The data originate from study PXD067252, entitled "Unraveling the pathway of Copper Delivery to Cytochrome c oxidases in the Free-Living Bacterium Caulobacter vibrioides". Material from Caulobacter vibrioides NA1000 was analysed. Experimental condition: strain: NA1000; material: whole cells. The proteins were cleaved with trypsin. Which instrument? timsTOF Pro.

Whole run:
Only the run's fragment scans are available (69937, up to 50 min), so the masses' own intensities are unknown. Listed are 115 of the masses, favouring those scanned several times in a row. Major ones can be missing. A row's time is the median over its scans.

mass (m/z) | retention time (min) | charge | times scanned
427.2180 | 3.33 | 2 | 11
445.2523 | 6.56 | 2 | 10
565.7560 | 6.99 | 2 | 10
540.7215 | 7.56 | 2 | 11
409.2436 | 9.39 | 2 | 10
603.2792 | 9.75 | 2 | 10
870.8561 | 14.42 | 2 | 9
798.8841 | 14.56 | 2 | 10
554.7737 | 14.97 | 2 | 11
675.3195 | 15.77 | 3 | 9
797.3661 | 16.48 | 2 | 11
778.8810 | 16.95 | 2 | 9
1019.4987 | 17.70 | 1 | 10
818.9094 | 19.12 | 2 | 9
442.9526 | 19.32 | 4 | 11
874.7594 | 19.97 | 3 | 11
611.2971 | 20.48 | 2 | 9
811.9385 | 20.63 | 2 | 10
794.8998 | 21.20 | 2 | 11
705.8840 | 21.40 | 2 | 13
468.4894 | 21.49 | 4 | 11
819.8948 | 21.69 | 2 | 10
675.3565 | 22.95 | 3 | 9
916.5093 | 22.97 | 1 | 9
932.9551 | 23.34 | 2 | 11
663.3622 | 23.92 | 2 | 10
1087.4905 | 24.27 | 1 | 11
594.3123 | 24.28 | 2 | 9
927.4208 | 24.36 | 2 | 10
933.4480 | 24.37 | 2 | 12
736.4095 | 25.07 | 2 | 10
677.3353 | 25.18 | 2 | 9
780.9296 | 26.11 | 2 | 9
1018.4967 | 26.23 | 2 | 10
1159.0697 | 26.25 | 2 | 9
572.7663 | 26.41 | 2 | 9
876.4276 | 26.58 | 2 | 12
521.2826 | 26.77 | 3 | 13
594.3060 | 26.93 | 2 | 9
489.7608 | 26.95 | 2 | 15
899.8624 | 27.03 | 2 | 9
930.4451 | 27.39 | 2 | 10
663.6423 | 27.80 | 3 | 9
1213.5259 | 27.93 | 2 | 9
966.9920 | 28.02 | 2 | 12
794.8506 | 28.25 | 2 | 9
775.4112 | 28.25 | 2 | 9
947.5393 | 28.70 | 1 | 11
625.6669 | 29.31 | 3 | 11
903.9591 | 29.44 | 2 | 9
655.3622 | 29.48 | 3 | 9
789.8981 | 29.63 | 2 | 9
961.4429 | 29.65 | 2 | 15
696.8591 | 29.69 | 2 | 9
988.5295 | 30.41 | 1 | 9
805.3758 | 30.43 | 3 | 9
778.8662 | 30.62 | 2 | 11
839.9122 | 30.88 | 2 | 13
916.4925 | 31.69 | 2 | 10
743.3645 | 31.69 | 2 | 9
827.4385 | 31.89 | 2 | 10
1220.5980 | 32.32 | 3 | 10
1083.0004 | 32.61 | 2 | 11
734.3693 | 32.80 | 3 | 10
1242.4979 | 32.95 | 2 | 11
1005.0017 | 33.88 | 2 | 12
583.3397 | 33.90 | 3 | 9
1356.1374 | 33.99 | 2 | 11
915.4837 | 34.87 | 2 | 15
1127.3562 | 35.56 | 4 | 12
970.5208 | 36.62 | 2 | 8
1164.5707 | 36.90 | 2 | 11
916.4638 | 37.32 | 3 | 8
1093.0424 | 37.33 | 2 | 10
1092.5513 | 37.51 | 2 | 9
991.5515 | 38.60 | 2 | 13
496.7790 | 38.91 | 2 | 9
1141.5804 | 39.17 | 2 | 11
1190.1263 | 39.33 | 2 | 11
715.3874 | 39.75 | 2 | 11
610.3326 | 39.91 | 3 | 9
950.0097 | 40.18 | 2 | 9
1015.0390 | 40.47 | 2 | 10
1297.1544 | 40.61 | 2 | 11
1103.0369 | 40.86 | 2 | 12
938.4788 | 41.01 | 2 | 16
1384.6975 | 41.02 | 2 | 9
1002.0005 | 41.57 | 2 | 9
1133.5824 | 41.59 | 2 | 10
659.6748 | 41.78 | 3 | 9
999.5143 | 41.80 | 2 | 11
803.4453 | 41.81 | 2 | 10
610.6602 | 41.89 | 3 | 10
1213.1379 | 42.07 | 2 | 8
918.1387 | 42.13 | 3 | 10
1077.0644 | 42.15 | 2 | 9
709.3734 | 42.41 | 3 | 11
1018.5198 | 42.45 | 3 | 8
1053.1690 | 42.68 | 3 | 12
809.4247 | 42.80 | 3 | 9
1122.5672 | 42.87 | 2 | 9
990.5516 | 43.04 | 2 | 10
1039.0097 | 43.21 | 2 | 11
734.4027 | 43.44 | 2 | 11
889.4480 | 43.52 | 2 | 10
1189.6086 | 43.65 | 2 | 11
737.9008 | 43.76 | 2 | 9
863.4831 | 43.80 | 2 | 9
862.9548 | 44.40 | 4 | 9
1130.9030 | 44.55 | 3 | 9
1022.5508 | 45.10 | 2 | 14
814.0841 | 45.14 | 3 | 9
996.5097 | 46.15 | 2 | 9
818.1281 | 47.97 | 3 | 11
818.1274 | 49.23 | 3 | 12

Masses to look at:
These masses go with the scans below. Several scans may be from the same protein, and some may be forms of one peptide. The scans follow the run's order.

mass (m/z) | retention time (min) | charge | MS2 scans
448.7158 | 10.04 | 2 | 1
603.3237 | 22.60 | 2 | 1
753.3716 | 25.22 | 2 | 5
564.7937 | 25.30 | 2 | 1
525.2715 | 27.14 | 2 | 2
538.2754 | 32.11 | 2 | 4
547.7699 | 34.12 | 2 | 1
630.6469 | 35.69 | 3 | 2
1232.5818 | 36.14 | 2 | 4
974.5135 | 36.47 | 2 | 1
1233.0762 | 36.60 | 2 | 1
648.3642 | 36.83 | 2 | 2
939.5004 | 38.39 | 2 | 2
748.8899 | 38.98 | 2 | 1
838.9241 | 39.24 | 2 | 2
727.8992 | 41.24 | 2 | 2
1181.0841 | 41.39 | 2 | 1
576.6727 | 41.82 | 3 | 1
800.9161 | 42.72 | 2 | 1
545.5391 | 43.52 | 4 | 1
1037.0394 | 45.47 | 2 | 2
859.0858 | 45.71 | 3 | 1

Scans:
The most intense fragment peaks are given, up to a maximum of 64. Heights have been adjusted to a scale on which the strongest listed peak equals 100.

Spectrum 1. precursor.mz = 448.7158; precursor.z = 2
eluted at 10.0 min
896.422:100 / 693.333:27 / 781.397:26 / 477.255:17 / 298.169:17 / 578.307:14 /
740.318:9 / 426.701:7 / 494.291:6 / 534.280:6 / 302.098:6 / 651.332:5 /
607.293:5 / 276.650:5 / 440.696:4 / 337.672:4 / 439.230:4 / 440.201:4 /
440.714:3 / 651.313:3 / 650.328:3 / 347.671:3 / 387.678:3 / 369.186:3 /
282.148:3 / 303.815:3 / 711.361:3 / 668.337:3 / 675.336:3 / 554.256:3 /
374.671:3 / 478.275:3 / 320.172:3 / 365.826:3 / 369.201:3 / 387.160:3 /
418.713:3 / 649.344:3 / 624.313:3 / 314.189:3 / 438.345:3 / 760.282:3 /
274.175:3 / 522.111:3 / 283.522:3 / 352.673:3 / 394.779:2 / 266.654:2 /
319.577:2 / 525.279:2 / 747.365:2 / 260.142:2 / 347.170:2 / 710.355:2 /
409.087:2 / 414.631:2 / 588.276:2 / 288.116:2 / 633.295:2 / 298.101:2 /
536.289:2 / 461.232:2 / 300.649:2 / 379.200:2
Assigned peaks: 288.116: internal-ADT; 298.169: y4++; 302.098: b3; 314.189: y2-NH3; 347.170: y5-NH3++; 440.201: precursor-NH3++; 477.255: y3-NH3; 494.291: y3; 578.307: y4-NH3; 693.333: y5-NH3; 710.355: y5; 781.397: y6; 896.422: precursor
Peptide: DADTYRR
Certainty: fairly confident
Source protein: HAD superfamily hydrolase (CCNA_02908, A0A0H3CAA1)

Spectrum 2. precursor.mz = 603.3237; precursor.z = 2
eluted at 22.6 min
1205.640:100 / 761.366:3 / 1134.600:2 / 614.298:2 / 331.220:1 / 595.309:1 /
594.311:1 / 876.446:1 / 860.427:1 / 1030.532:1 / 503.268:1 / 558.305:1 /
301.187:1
Assigned peaks: 331.220: y2; 503.268: y4; 594.311: precursor-H2O++; 614.298: y5-NH3; 761.366: y6-NH3; 860.427: y7-NH3; 1030.532: y9-NH3; 1134.600: y10; 1205.640: precursor
Peptide: ASGLVFQGDRR
Certainty: fairly confident
Source protein: AcrB-family cation/multidrug efflux pump (CCNA_02809, A0A0H3CBK5)

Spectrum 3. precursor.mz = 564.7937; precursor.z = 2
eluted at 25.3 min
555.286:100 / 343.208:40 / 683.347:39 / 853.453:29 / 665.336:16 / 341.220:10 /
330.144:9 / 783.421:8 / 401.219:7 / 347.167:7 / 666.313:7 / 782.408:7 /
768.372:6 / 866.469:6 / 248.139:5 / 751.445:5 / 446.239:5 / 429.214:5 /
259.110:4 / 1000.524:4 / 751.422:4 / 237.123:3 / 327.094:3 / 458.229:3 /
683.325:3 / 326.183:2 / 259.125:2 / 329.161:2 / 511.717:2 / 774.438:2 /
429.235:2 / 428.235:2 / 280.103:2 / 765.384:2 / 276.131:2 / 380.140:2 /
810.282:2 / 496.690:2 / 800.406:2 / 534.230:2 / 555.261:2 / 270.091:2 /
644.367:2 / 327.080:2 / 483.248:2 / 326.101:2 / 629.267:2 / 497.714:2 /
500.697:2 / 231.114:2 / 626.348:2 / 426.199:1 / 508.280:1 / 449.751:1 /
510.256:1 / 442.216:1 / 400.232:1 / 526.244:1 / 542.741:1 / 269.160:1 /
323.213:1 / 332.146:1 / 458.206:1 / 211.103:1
Assigned peaks: 248.139: a2; 259.110: b2-NH3; 276.131: b2; 326.183: y3-NH3; 329.161: b3-H2O; 330.144: b3-NH3; 343.208: y3; 347.167: b3; 428.235: b4-H2O; 429.214: b4-NH3; 446.239: b4; 458.229: y4; 555.286: y5; 665.336: y6-H2O; 666.313: y6-NH3; 683.347: y6; 765.384: y7-NH3; 768.372: b7-H2O; 782.408: y7; 853.453: y8; 1000.524: y9
Peptide: QFAVQPDPAR
Certainty: confident
Source protein: AcrB-family cation/multidrug efflux pump (CCNA_02809, A0A0H3CBK5)

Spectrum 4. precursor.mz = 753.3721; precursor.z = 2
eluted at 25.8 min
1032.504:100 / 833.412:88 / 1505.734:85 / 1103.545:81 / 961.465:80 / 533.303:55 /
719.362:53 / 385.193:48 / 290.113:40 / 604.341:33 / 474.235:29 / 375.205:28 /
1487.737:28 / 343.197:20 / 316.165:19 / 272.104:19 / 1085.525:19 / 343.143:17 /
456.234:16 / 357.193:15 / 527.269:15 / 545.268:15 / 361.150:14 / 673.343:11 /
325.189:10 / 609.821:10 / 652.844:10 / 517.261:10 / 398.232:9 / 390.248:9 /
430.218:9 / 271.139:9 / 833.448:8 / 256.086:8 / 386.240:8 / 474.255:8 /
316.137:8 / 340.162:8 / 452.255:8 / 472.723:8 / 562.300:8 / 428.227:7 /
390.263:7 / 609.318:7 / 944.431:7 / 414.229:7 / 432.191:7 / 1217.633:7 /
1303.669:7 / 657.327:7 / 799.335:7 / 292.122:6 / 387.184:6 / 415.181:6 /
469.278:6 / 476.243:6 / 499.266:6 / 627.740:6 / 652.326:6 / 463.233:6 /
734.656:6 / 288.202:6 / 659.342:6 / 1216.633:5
Assigned peaks: 271.139: internal-AAQ; 272.104: b3-H2O; 288.202: y2; 290.113: b3; 343.197: internal-ASIA; 385.193: b4-H2O; 456.234: b5-H2O; 472.723: y9-NH3++; 474.235: b5; 527.269: b6-H2O; 533.303: y5; 545.268: b6; 604.341: y6; 652.326: y13++; 673.343: b7; 719.362: y7; 833.412: y8; 944.431: y9-NH3; 961.465: y9; 1032.504: y10; 1085.525: y11-H2O; 1103.545: y11; 1216.633: y12; 1217.633: y12 isotope; 1303.669: y13; 1505.734: precursor
Peptide: MASIAAQNDAGSTLR
Certainty: confident
Source protein: Type I protein secretion ATP-binding protein RsaD (rsaD, A0A0H3C5F7)

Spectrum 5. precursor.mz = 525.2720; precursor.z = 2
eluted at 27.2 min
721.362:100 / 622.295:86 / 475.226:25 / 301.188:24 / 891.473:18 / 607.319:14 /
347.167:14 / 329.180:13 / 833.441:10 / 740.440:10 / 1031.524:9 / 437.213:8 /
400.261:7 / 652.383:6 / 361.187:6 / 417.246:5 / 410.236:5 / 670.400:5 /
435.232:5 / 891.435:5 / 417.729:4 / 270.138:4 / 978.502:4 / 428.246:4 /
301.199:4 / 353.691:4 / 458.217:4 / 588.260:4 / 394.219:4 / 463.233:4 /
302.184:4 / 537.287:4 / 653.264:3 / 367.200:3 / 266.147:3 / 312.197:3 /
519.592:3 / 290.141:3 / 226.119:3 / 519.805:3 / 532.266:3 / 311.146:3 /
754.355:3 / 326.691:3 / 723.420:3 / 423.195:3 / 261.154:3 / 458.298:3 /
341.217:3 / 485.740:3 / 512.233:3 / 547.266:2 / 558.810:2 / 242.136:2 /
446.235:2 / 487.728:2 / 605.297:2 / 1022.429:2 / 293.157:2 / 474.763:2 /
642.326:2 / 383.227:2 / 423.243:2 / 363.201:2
Assigned peaks: 290.141: y2; 301.188: a4; 329.180: b4; 347.167: y3; 361.187: y6++; 410.236: b5-H2O; 417.246: internal-GLVF; 417.729: y7++; 428.246: b5; 446.235: y8++; 475.226: y4; 622.295: y5; 721.362: y6; 891.473: y8; 978.502: y9
Peptide: ASGLVFQGDR
Certainty: confident
Source protein: AcrB-family cation/multidrug efflux pump (CCNA_02809, A0A0H3CBK5)

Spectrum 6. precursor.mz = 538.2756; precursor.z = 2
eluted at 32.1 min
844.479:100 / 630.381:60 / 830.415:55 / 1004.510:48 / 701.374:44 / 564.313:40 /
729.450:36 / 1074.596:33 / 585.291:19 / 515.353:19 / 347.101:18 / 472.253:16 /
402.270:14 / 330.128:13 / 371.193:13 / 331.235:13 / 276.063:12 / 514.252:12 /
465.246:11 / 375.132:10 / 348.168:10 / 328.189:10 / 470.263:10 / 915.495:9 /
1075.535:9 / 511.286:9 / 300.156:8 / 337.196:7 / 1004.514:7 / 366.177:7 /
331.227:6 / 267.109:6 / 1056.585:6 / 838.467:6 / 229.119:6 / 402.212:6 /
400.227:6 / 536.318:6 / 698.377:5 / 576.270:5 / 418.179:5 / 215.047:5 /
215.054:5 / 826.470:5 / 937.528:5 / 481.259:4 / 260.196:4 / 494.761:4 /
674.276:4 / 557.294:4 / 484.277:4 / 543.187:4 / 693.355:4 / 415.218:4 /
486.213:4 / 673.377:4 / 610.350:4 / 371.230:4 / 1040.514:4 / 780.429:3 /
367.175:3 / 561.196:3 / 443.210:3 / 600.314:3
Assigned peaks: 260.196: y2; 300.156: internal-DLA; 328.189: internal-VDL; 330.128: internal-DVD; 331.235: y3; 347.101: b3; 371.193: internal-DLAA; 375.132: internal-C(cam)DV; 402.270: y4; 443.210: internal-DVDL; 515.353: y5; 543.187: b5-H2O; 561.196: b5; 630.381: y6; 674.276: b6; 729.450: y7; 826.470: y8-H2O; 844.479: y8; 1004.510: y9
Peptide: AC(cam)DVDLAALK
Certainty: confident
Source protein: ATP-dependent clp protease ATP-binding subunit ClpA (clpA, A0A0H3C9D6)

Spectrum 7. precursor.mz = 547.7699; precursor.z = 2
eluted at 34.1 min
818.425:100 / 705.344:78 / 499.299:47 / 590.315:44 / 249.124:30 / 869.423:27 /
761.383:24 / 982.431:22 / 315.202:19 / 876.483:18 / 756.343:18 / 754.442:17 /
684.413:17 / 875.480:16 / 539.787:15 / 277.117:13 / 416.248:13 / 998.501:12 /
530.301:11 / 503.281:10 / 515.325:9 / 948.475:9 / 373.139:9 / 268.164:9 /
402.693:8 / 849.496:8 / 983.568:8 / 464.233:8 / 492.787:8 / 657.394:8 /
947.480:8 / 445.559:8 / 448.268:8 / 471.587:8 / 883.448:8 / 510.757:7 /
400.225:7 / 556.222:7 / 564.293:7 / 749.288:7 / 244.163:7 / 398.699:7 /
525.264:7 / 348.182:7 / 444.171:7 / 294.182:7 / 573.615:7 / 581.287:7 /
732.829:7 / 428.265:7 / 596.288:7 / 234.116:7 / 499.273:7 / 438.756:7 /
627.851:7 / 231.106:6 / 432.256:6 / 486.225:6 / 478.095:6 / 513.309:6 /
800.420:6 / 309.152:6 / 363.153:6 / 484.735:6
Assigned peaks: 244.163: y2; 249.124: a2; 277.117: b2; 315.202: y3; 416.248: y4; 503.281: y5; 590.315: y6; 705.344: y7; 800.420: y8-H2O; 818.425: y8; 947.480: y9; 948.475: y9 isotope
Peptide: FEIDSSTAPK
Certainty: confident
Source protein: ATP-dependent clp protease ATP-binding subunit ClpA (clpA, A0A0H3C9D6)

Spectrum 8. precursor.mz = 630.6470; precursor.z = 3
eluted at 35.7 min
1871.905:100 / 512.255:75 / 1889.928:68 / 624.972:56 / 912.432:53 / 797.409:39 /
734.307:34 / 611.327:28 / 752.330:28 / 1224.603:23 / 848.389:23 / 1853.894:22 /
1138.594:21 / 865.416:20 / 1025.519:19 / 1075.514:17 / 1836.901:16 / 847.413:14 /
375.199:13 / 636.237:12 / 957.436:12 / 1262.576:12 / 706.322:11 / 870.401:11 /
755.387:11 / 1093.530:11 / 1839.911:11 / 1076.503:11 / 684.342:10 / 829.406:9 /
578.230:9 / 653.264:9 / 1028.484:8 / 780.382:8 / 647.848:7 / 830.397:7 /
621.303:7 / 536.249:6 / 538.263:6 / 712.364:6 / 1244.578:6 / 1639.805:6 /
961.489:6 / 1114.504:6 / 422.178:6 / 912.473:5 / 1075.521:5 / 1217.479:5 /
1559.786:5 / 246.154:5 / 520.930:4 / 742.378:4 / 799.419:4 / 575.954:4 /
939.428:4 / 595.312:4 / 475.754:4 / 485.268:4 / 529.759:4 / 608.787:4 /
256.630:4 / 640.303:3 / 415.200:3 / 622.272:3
Assigned peaks: 246.154: y2; 256.630: y4++; 375.199: y3; 415.200: internal-IDW; 512.255: y4; 538.263: b10-H2O++; 578.230: b5-H2O; 611.327: y5; 624.972: precursor-NH3+++; 636.237: b6-NH3; 640.303: b11++; 647.848: y11++; 653.264: b6; 712.364: y12++; 734.307: b7-H2O; 752.330: b7; 780.382: y6-NH3; 797.409: y6; 829.406: y14-NH3++; 847.413: b8-H2O; 848.389: b8-NH3; 865.416: b8; 912.432: y7; 961.489: b9-NH3; 1025.519: y8; 1075.514: b10-H2O; 1076.503: b10-NH3; 1093.530: b10; 1138.594: y9; 1262.576: b11-NH3; 1889.928: precursor
Peptide: QSNHEGVLIDWVHEAR
Certainty: confident
Source protein: 3-dehydroquinate dehydratase (aroQ, B8GWN2)

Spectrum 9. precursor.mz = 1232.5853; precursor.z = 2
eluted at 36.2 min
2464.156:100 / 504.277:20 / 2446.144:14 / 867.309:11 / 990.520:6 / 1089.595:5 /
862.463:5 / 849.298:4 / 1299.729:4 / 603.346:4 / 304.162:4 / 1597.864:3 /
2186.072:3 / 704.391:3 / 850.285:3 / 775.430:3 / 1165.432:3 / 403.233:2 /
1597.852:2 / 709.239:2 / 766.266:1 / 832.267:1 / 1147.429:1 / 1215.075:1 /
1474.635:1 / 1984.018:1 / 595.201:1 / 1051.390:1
Assigned peaks: 304.162: y2; 403.233: y3; 504.277: y4; 595.201: b5; 603.346: y5; 704.391: y6; 709.239: b7; 766.266: b8; 775.430: y7; 849.298: b9-H2O; 850.285: b9-NH3; 862.463: y8; 867.309: b9; 990.520: y9; 1051.390: b11; 1089.595: y10; 1147.429: b12-H2O; 1165.432: b12; 1299.729: y12; 1474.635: b15; 1597.852: y15; 2186.072: y22; 2464.156: precursor
Peptide: DYSNDGGGTPSNPIVQSATVTVER
Certainty: confident
Source protein: Uncharacterized protein (CCNA_00589, A0A0H3C658)

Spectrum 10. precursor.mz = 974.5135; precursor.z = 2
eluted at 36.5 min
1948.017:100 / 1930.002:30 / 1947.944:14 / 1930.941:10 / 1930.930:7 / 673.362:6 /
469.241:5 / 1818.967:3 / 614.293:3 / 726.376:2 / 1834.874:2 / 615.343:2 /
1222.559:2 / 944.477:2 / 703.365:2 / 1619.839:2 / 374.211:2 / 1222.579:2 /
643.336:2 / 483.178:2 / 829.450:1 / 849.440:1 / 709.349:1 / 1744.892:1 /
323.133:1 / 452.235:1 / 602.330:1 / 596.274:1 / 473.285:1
Assigned peaks: 323.133: b3-H2O; 469.241: b4; 615.343: y7; 849.440: y9; 1744.892: b17; 1818.967: y18; 1948.017: precursor
Peptide: EPNKPIGSYLFSGPTGVGK
Certainty: fairly confident
Source protein: ATP-dependent clp protease ATP-binding subunit ClpA (clpA, A0A0H3C9D6)
Looks chimeric with: QQDQLIDYDGVAEVAQR (2+, m/z 974.47): 374.211: y3; 473.285: y4; 673.362: y6; 726.376: b6; 829.450: y8; 944.477: y9; 1222.559: y11

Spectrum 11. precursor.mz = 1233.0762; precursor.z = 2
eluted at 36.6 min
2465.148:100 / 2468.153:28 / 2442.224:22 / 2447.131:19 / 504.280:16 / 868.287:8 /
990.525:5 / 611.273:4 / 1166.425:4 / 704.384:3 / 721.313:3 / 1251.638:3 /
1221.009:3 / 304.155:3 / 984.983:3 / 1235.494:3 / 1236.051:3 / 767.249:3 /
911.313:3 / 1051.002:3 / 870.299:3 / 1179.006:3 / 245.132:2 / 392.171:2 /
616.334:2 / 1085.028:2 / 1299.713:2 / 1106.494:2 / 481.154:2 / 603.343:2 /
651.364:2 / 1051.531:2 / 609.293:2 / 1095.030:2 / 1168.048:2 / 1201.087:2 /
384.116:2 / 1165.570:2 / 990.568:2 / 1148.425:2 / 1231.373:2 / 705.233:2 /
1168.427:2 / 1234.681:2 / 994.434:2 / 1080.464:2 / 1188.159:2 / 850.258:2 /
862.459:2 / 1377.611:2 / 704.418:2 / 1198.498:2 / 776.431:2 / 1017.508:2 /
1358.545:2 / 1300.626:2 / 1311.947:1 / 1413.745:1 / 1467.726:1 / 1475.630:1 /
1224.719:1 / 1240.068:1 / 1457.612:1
Relative to scan 9, the neutral mass is about 0.98 Da heavier. Shared peaks include that scan's y4, y5, y6, y8, y9 and y12. Moved by the same mass: that scan's b8 to 767.249, b9 to 868.287, b12 to 1166.425, b15 to 1475.630.
Assigned peaks: 481.154: b4; 504.280: y4; 603.343: y5; 704.384: y6; 767.249: b8; 862.459: y8; 868.287: b9; 990.525: y9; 1085.028: y22-H2O++; 1148.425: b12-H2O; 1166.425: b12; 1299.713: y12; 1358.545: b14-H2O; 1413.745: y13; 1457.612: b15-H2O; 1475.630: b15
Peptide: DYSN(deam)DGGGTPSNPIVQSATVTVER
Certainty: fairly confident
Source protein: Uncharacterized protein (CCNA_00589, A0A0H3C658)

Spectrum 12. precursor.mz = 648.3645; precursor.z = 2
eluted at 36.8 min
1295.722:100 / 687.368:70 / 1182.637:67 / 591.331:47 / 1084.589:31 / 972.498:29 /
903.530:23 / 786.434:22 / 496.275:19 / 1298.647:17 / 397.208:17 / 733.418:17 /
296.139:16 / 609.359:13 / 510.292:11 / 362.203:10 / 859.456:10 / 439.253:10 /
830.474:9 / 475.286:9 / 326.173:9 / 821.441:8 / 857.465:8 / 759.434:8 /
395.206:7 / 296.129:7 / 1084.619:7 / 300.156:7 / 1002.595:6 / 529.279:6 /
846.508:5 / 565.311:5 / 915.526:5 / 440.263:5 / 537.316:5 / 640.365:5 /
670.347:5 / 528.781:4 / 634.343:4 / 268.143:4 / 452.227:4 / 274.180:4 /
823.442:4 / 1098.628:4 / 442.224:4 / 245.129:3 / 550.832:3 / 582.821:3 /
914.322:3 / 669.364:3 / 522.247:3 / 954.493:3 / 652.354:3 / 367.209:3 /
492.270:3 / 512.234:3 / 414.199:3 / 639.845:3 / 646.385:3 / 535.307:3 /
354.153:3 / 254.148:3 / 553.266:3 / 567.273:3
Assigned peaks: 300.156: internal-IDA; 326.173: internal-PID; 362.203: y3; 397.208: internal-PIDA; 439.253: b4; 475.286: y4; 496.275: internal-PIDAV; 510.292: b5; 582.821: y11-H2O++; 609.359: b6; 639.845: precursor-NH3++; 687.368: y6; 786.434: y7; 821.441: b8; 857.465: y8; 954.493: y9-H2O; 972.498: y9; 1182.637: y11; 1295.722: precursor
Peptide: LPIDAVPDITNK
Certainty: confident
Source protein: AcrB-family cation/multidrug efflux pump (CCNA_02809, A0A0H3CBK5)

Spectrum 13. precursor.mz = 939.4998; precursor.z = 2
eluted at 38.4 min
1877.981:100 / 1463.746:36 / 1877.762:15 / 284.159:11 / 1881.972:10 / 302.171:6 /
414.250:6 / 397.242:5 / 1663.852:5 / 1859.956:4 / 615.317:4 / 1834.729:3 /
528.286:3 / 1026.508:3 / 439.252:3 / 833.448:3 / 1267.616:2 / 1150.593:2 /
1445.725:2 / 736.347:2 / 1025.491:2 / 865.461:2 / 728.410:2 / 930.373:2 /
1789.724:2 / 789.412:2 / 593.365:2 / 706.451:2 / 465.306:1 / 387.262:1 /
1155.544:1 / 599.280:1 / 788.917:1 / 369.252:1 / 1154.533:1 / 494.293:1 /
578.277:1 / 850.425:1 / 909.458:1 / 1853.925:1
Assigned peaks: 284.159: b3-H2O; 302.171: b3; 397.242: b4-H2O; 414.250: y4; 439.252: internal-PVIE; 494.293: b5-H2O; 528.286: y5; 593.365: b6-H2O; 599.280: internal-PVIEC(cam); 615.317: y6; 706.451: b7-H2O; 728.410: y7; 736.347: internal-PVIEC(cam)H; 788.917: y14++; 789.412: y14++ isotope; 865.461: y8; 1025.491: y9; 1150.593: b10; 1154.533: y10; 1155.544: y10 isotope; 1267.616: y11; 1445.725: y13-H2O; 1463.746: y13; 1663.852: y15; 1877.981: precursor
Peptide: TLSIPVIEC(cam)HLSNPAAR
Certainty: tentative
Competing matches: TLSLPVIEC(cam)HLSNPAAR, tentative
Mass alone cannot separate the I and L versions.
Source protein: 3-dehydroquinate dehydratase (aroQ, B8GWN2)

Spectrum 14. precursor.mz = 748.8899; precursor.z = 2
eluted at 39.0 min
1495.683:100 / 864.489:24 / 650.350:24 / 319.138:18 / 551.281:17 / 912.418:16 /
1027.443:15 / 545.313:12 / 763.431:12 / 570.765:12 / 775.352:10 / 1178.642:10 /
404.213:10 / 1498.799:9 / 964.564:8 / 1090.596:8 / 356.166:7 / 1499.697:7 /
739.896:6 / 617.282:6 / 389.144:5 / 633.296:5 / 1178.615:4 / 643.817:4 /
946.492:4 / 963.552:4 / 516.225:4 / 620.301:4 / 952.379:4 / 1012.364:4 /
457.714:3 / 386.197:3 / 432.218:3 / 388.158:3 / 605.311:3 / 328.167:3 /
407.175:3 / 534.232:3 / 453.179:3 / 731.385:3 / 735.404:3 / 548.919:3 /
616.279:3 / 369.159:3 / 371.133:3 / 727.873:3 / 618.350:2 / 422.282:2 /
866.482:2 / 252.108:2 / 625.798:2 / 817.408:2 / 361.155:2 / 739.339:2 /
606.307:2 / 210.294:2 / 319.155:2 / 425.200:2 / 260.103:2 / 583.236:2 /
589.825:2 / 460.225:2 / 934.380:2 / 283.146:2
Assigned peaks: 319.138: b3; 386.197: y3-H2O; 388.158: b4-H2O; 389.144: b4-NH3; 404.213: y3; 516.225: b5-H2O; 534.232: b5; 551.281: y4; 589.825: y10++; 616.279: b6-NH3; 633.296: b6; 650.350: y5; 739.896: precursor-H2O++; 763.431: y6; 864.489: y7; 946.492: b9; 963.552: y8; 1178.642: y10
Peptide: NGFSQVTIVFQEK
Certainty: confident
Source protein: AcrB-family cation/multidrug efflux pump (CCNA_02809, A0A0H3CBK5)

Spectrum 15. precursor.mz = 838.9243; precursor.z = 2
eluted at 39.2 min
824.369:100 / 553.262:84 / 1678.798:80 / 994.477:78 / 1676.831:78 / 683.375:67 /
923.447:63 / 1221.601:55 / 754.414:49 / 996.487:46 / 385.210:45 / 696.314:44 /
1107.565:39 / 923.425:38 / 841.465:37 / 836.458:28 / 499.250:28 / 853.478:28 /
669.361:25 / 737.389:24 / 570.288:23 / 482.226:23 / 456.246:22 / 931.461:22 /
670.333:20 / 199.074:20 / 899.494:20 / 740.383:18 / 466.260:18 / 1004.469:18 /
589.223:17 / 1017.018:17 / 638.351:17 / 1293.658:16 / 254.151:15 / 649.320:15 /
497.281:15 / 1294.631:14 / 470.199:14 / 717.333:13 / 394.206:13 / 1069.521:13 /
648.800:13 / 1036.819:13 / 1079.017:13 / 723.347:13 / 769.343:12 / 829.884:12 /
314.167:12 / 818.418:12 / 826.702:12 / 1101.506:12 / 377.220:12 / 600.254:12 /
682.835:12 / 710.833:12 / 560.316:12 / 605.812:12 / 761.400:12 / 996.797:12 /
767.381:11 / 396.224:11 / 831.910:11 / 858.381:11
Assigned peaks: 314.167: b3; 385.210: b4; 456.246: b5; 553.262: b6-NH3; 570.288: b6; 683.375: b7; 696.314: y5; 737.389: b8-NH3; 754.414: b8; 824.369: y7; 836.458: b9-NH3; 853.478: b9; 923.447: y8; 994.477: y9; 1107.565: y10; 1221.601: y11
Peptide: ALEAANIAVGANFMER
Certainty: confident
Source protein: AcrB-family cation/multidrug efflux pump (CCNA_02809, A0A0H3CBK5)

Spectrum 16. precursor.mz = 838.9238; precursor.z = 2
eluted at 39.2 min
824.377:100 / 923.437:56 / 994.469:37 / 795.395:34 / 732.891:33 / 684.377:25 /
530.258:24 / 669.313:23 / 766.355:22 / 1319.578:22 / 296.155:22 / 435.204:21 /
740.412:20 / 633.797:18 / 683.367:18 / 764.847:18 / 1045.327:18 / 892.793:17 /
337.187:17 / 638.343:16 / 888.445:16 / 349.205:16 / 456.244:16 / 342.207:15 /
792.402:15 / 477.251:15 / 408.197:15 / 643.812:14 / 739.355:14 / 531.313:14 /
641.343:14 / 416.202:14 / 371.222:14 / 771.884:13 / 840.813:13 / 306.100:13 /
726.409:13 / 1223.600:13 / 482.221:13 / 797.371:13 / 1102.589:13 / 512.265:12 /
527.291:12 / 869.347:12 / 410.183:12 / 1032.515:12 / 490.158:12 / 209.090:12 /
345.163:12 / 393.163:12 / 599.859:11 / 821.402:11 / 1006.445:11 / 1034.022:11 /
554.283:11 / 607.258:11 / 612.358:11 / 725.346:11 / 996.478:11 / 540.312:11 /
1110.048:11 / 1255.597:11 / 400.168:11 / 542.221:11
Same precursor as scan 15 and at about the same time. Shared peaks include that scan's b5, b7, y7, y8 and y9.
Assigned peaks: 296.155: b3-H2O; 435.204: y3; 456.244: b5; 554.283: y10++; 683.367: b7; 824.377: y7; 923.437: y8; 994.469: y9
Peptide: ALEAANIAVGANFMER
Certainty: fairly confident
Source protein: AcrB-family cation/multidrug efflux pump (CCNA_02809, A0A0H3CBK5)

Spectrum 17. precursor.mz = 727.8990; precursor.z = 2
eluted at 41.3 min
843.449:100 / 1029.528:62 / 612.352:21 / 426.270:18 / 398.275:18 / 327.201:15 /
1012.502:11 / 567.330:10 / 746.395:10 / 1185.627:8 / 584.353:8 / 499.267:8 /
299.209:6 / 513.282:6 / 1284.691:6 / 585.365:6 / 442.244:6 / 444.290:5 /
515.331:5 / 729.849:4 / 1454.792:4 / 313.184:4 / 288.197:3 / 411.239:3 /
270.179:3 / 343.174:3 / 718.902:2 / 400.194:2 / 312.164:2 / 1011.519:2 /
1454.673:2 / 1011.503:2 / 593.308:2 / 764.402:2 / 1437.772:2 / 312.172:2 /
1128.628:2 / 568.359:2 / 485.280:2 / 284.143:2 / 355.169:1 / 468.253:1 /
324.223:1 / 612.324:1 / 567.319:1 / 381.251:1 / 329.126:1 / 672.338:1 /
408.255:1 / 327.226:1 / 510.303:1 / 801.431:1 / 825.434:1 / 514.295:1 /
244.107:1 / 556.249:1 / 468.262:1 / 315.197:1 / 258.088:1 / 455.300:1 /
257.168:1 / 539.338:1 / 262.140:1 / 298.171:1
Assigned peaks: 258.088: internal-PC(cam); 270.179: b3; 299.209: a4; 327.201: b4; 329.126: internal-PC(cam)A; 343.174: internal-GVW; 398.275: a5; 408.255: b5-H2O; 426.270: b5; 442.244: internal-VGVW; 444.290: y4; 515.331: y5; 584.353: a6; 593.308: y11++; 612.352: b6; 718.902: precursor-H2O++; 746.395: y7; 843.449: y8; 1011.503: b10; 1012.502: y9-NH3; 1029.528: y9; 1185.627: y11; 1284.691: y12; 1454.792: precursor
Peptide: GIVGVWPC(cam)AAGVIR
Certainty: confident
Source protein: Type I protein secretion ATP-binding protein RsaD (rsaD, A0A0H3C5F7)

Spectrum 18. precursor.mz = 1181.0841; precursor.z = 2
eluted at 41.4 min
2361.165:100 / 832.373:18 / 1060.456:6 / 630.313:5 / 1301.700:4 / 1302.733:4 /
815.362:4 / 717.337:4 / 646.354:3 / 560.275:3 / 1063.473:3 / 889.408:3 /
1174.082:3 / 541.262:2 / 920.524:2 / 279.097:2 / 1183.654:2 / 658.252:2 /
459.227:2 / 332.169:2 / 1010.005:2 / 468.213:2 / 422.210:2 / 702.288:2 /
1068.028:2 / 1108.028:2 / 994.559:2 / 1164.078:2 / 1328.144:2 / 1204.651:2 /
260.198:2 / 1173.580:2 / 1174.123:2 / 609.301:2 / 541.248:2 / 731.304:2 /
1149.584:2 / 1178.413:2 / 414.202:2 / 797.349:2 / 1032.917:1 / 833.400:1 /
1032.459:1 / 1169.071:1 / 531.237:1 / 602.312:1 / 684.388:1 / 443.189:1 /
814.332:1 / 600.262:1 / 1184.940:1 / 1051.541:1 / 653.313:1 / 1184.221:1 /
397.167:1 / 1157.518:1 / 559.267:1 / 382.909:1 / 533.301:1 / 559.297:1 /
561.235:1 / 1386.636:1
Assigned peaks: 260.198: y2; 541.262: b6-H2O; 559.267: b6; 602.312: a7; 630.313: b7; 717.337: b8; 832.373: b9; 1032.459: a11; 1051.541: y20++; 1060.456: b11; 1157.518: b12; 1204.651: y11; 1301.700: y12; 2361.165: precursor
Peptide: TGTAEVASDPMPPNASDSFIILK
Certainty: fairly confident
Source protein: AcrB-family cation/multidrug efflux pump (CCNA_02809, A0A0H3CBK5)

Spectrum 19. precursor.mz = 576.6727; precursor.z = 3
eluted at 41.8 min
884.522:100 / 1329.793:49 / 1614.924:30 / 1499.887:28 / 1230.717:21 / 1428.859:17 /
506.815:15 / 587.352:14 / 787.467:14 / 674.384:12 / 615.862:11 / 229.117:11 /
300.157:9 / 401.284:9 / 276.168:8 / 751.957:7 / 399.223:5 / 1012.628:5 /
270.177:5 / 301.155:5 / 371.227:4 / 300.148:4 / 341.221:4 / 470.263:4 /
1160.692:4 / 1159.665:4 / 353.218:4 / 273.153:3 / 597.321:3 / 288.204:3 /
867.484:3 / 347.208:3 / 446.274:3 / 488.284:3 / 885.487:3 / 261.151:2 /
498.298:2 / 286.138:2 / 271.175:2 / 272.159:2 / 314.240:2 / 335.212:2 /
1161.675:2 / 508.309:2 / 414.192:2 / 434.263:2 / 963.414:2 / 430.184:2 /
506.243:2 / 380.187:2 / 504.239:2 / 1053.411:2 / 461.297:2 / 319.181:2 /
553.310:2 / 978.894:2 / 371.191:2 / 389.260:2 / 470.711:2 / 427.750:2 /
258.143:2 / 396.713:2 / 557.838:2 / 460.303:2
Assigned peaks: 229.117: b2; 271.175: y2-NH3; 272.159: a3; 276.168: internal-FK; 286.138: internal-DAV; 288.204: y2; 300.157: b3; 341.221: internal-AVVA; 347.208: internal-AFK; 371.227: a4; 399.223: b4; 401.284: y3; 446.274: internal-VAFK; 498.298: b5; 506.815: y9++; 587.352: y5; 597.321: internal-PLSADI; 615.862: y11++; 674.384: y6; 787.467: y7; 867.484: y8-NH3; 884.522: y8; 1012.628: y9; 1159.665: y10; 1230.717: y11; 1329.793: y12; 1428.859: y13; 1499.887: y14; 1614.924: y15
Peptide: LDAVVAFKPLSADIIR
Certainty: confident
Source protein: ATP-dependent clp protease ATP-binding subunit ClpA (clpA, A0A0H3C9D6)

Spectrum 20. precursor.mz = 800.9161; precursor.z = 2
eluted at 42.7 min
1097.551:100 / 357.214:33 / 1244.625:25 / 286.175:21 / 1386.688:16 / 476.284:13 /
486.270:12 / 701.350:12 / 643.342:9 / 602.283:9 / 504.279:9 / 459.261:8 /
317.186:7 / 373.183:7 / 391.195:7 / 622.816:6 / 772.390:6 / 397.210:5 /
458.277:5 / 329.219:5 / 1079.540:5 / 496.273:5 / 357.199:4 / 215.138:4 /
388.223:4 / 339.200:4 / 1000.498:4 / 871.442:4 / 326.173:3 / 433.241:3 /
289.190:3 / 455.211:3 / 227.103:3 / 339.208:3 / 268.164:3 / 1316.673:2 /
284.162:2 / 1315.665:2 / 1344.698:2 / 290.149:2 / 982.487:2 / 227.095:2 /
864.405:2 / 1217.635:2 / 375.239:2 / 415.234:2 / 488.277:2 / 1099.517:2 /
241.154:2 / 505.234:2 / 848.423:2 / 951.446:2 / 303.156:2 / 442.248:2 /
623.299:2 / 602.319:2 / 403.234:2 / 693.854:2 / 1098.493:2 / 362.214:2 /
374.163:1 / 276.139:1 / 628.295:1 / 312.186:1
Assigned peaks: 215.138: b2; 227.103: internal-PE; 268.164: b3-H2O; 286.175: b3; 290.149: internal-AAF; 326.173: internal-PEV; 329.219: a4; 339.200: b4-H2O; 357.214: b4; 397.210: y3; 403.234: internal-IAAF; 455.211: internal-PEVE; 476.284: a5; 486.270: b5-H2O; 496.273: y4; 504.279: b5; 602.283: internal-PEVEF; 622.816: y10++; 643.342: y5; 693.854: y12++; 701.350: internal-PEVEFV; 772.390: y6; 871.442: y7; 982.487: y8-H2O; 1000.498: y8; 1079.540: y9-H2O; 1097.551: y9; 1244.625: y10; 1315.665: y11; 1316.673: y11 isotope; 1386.688: y12
Peptide: TIAAFPEVEFVYSK
Certainty: confident
Source protein: AcrB-family cation/multidrug efflux pump (CCNA_02809, A0A0H3CBK5)

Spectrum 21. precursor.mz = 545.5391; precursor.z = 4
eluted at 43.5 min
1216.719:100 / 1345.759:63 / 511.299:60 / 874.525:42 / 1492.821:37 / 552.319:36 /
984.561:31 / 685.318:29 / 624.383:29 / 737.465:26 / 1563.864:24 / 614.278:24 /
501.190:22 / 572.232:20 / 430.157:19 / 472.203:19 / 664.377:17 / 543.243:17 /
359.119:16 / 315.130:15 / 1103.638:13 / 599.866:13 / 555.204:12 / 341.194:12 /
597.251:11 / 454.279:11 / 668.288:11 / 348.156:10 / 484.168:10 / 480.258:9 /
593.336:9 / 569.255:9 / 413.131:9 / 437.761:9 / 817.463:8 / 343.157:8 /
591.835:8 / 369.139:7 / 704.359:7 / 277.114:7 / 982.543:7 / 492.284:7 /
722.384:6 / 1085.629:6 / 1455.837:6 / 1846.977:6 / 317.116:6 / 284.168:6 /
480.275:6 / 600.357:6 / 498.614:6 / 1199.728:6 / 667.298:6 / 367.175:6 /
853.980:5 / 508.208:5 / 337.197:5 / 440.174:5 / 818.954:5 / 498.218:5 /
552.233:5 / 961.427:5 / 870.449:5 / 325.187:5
Assigned peaks: none
Peptide: not identified
Part of the spectrum fits: IDNEAAAFELTQHLIGLGHK (4+, m/z 545.04): 341.194: y3; 454.279: y4; 472.203: b4; 511.299: y5; 543.243: b5; 614.278: b6; 624.383: y6; 685.318: b7; 737.465: y7; 874.525: y8; 961.427: b9; 1103.638: y10; 1216.719: y11; 1345.759: y12; 1492.821: y13; 1563.864: y14

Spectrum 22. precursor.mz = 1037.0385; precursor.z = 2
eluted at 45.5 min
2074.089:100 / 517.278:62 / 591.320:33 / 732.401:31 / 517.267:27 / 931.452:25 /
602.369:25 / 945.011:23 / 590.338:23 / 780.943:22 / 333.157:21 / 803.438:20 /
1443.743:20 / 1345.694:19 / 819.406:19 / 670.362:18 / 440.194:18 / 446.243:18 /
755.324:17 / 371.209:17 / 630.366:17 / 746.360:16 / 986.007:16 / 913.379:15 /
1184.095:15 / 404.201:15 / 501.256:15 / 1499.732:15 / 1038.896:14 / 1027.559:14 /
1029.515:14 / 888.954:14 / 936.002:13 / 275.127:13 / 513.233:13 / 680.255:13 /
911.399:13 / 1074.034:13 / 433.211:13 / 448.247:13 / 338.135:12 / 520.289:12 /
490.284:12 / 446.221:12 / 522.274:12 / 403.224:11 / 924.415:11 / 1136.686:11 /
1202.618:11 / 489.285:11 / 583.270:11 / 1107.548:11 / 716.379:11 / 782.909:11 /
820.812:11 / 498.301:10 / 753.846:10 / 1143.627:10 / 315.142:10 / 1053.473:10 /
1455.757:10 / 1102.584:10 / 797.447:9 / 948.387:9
Assigned peaks: 315.142: b3-H2O; 333.157: b3; 446.243: b4; 489.285: a5; 517.278: b5; 602.369: a6; 630.366: b6; 670.362: b7-NH3; 732.401: y8; 803.438: y9; 931.452: b9; 1027.559: y11-H2O
Peptide: NAFLAIGDEPLEAAASLGASR
Certainty: fairly confident
Source protein: Molybdenum transport system permease (CCNA_00332, A0A0H3C521)

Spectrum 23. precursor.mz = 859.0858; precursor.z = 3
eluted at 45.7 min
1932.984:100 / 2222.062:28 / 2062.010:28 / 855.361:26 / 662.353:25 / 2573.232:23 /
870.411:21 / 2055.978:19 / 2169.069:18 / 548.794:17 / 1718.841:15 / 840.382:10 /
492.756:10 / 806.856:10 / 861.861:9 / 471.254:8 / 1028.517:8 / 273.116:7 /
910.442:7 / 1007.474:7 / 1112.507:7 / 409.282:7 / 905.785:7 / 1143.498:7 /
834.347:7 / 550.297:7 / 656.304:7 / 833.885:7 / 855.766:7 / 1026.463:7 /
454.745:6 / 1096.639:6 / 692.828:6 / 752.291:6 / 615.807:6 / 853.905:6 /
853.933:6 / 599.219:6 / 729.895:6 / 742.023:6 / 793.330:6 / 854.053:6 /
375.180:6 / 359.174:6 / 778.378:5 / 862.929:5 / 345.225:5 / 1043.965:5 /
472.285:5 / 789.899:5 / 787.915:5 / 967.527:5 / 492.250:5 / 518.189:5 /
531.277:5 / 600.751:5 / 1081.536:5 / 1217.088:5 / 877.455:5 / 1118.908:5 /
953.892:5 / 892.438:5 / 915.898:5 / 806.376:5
Assigned peaks: 359.174: y7-NH3++; 492.250: b9++; 548.794: b10++; 662.353: b12++; 833.885: b15-NH3++; 870.411: b8; 892.438: y9; 1028.517: b19++; 1932.984: y18; 2055.978: b19
Peptide: AHGDVYNILLQVMDNGTLTDSNGK
Certainty: fairly confident
Source protein: ATP-dependent clp protease ATP-binding subunit ClpA (clpA, A0A0H3C9D6)

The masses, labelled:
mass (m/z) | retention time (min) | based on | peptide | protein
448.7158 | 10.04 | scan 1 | DADTYRR | HAD superfamily hydrolase (A0A0H3CAA1)
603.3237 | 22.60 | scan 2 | ASGLVFQGDRR | AcrB-family cation/multidrug efflux pump (A0A0H3CBK5)
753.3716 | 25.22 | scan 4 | MASIAAQNDAGSTLR | rsaD
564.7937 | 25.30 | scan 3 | QFAVQPDPAR | AcrB-family cation/multidrug efflux pump (A0A0H3CBK5)
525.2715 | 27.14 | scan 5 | ASGLVFQGDR | AcrB-family cation/multidrug efflux pump (A0A0H3CBK5)
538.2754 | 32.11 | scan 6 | AC(cam)DVDLAALK | clpA
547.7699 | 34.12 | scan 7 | FEIDSSTAPK | clpA
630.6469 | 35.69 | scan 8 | QSNHEGVLIDWVHEAR | aroQ
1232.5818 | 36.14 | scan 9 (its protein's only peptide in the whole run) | DYSNDGGGTPSNPIVQSATVTVER | Uncharacterized protein (A0A0H3C658) (rests on one peptide)
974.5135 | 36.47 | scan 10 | EPNKPIGSYLFSGPTGVGK | clpA
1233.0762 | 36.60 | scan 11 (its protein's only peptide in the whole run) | DYSN(deam)DGGGTPSNPIVQSATVTVER | Uncharacterized protein (A0A0H3C658) (rests on one peptide)
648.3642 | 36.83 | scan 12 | LPIDAVPDITNK | AcrB-family cation/multidrug efflux pump (A0A0H3CBK5)
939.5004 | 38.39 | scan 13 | TLSIPVIEC(cam)HLSNPAAR (I or L uncertain) | aroQ
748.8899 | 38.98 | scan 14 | NGFSQVTIVFQEK | AcrB-family cation/multidrug efflux pump (A0A0H3CBK5)
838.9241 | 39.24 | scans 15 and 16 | ALEAANIAVGANFMER | AcrB-family cation/multidrug efflux pump (A0A0H3CBK5)
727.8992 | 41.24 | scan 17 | GIVGVWPC(cam)AAGVIR | rsaD
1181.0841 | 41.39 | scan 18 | TGTAEVASDPMPPNASDSFIILK | AcrB-family cation/multidrug efflux pump (A0A0H3CBK5)
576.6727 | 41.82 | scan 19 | LDAVVAFKPLSADIIR | clpA
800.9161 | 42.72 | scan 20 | TIAAFPEVEFVYSK | AcrB-family cation/multidrug efflux pump (A0A0H3CBK5)
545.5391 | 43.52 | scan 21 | unknown | -
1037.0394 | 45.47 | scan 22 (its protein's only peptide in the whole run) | NAFLAIGDEPLEAAASLGASR | Molybdenum transport system permease (A0A0H3C521) (rests on one peptide)
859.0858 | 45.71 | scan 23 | AHGDVYNILLQVMDNGTLTDSNGK | clpA

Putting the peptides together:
- Scans 2, 3, 5, 12, 14, 15, 16, 18 and 20: 8 peptides of AcrB-family cation/multidrug efflux pump (CCNA_02809, A0A0H3CBK5). These scans cover residues 34-45, 88-100, 217-226, 240-255, 620-656 and 782-792 of its 1080 residues.
- Scans 4 and 17: 2 peptides of Type I protein secretion ATP-binding protein RsaD (rsaD, A0A0H3C5F7). These scans cover residues 187-201 and 376-389 of its 578 residues.
- Scans 6, 7, 10, 19 and 23: 5 peptides of ATP-dependent clp protease ATP-binding subunit ClpA (clpA, A0A0H3C9D6). These scans cover residues 48-57, 495-513, 581-604, 656-671 and 754-763 of its 776 residues.
- Scans 8 and 13: 2 peptides of 3-dehydroquinate dehydratase (aroQ, B8GWN2). These scans cover residues 51-66 and 92-108 of its 146 residues.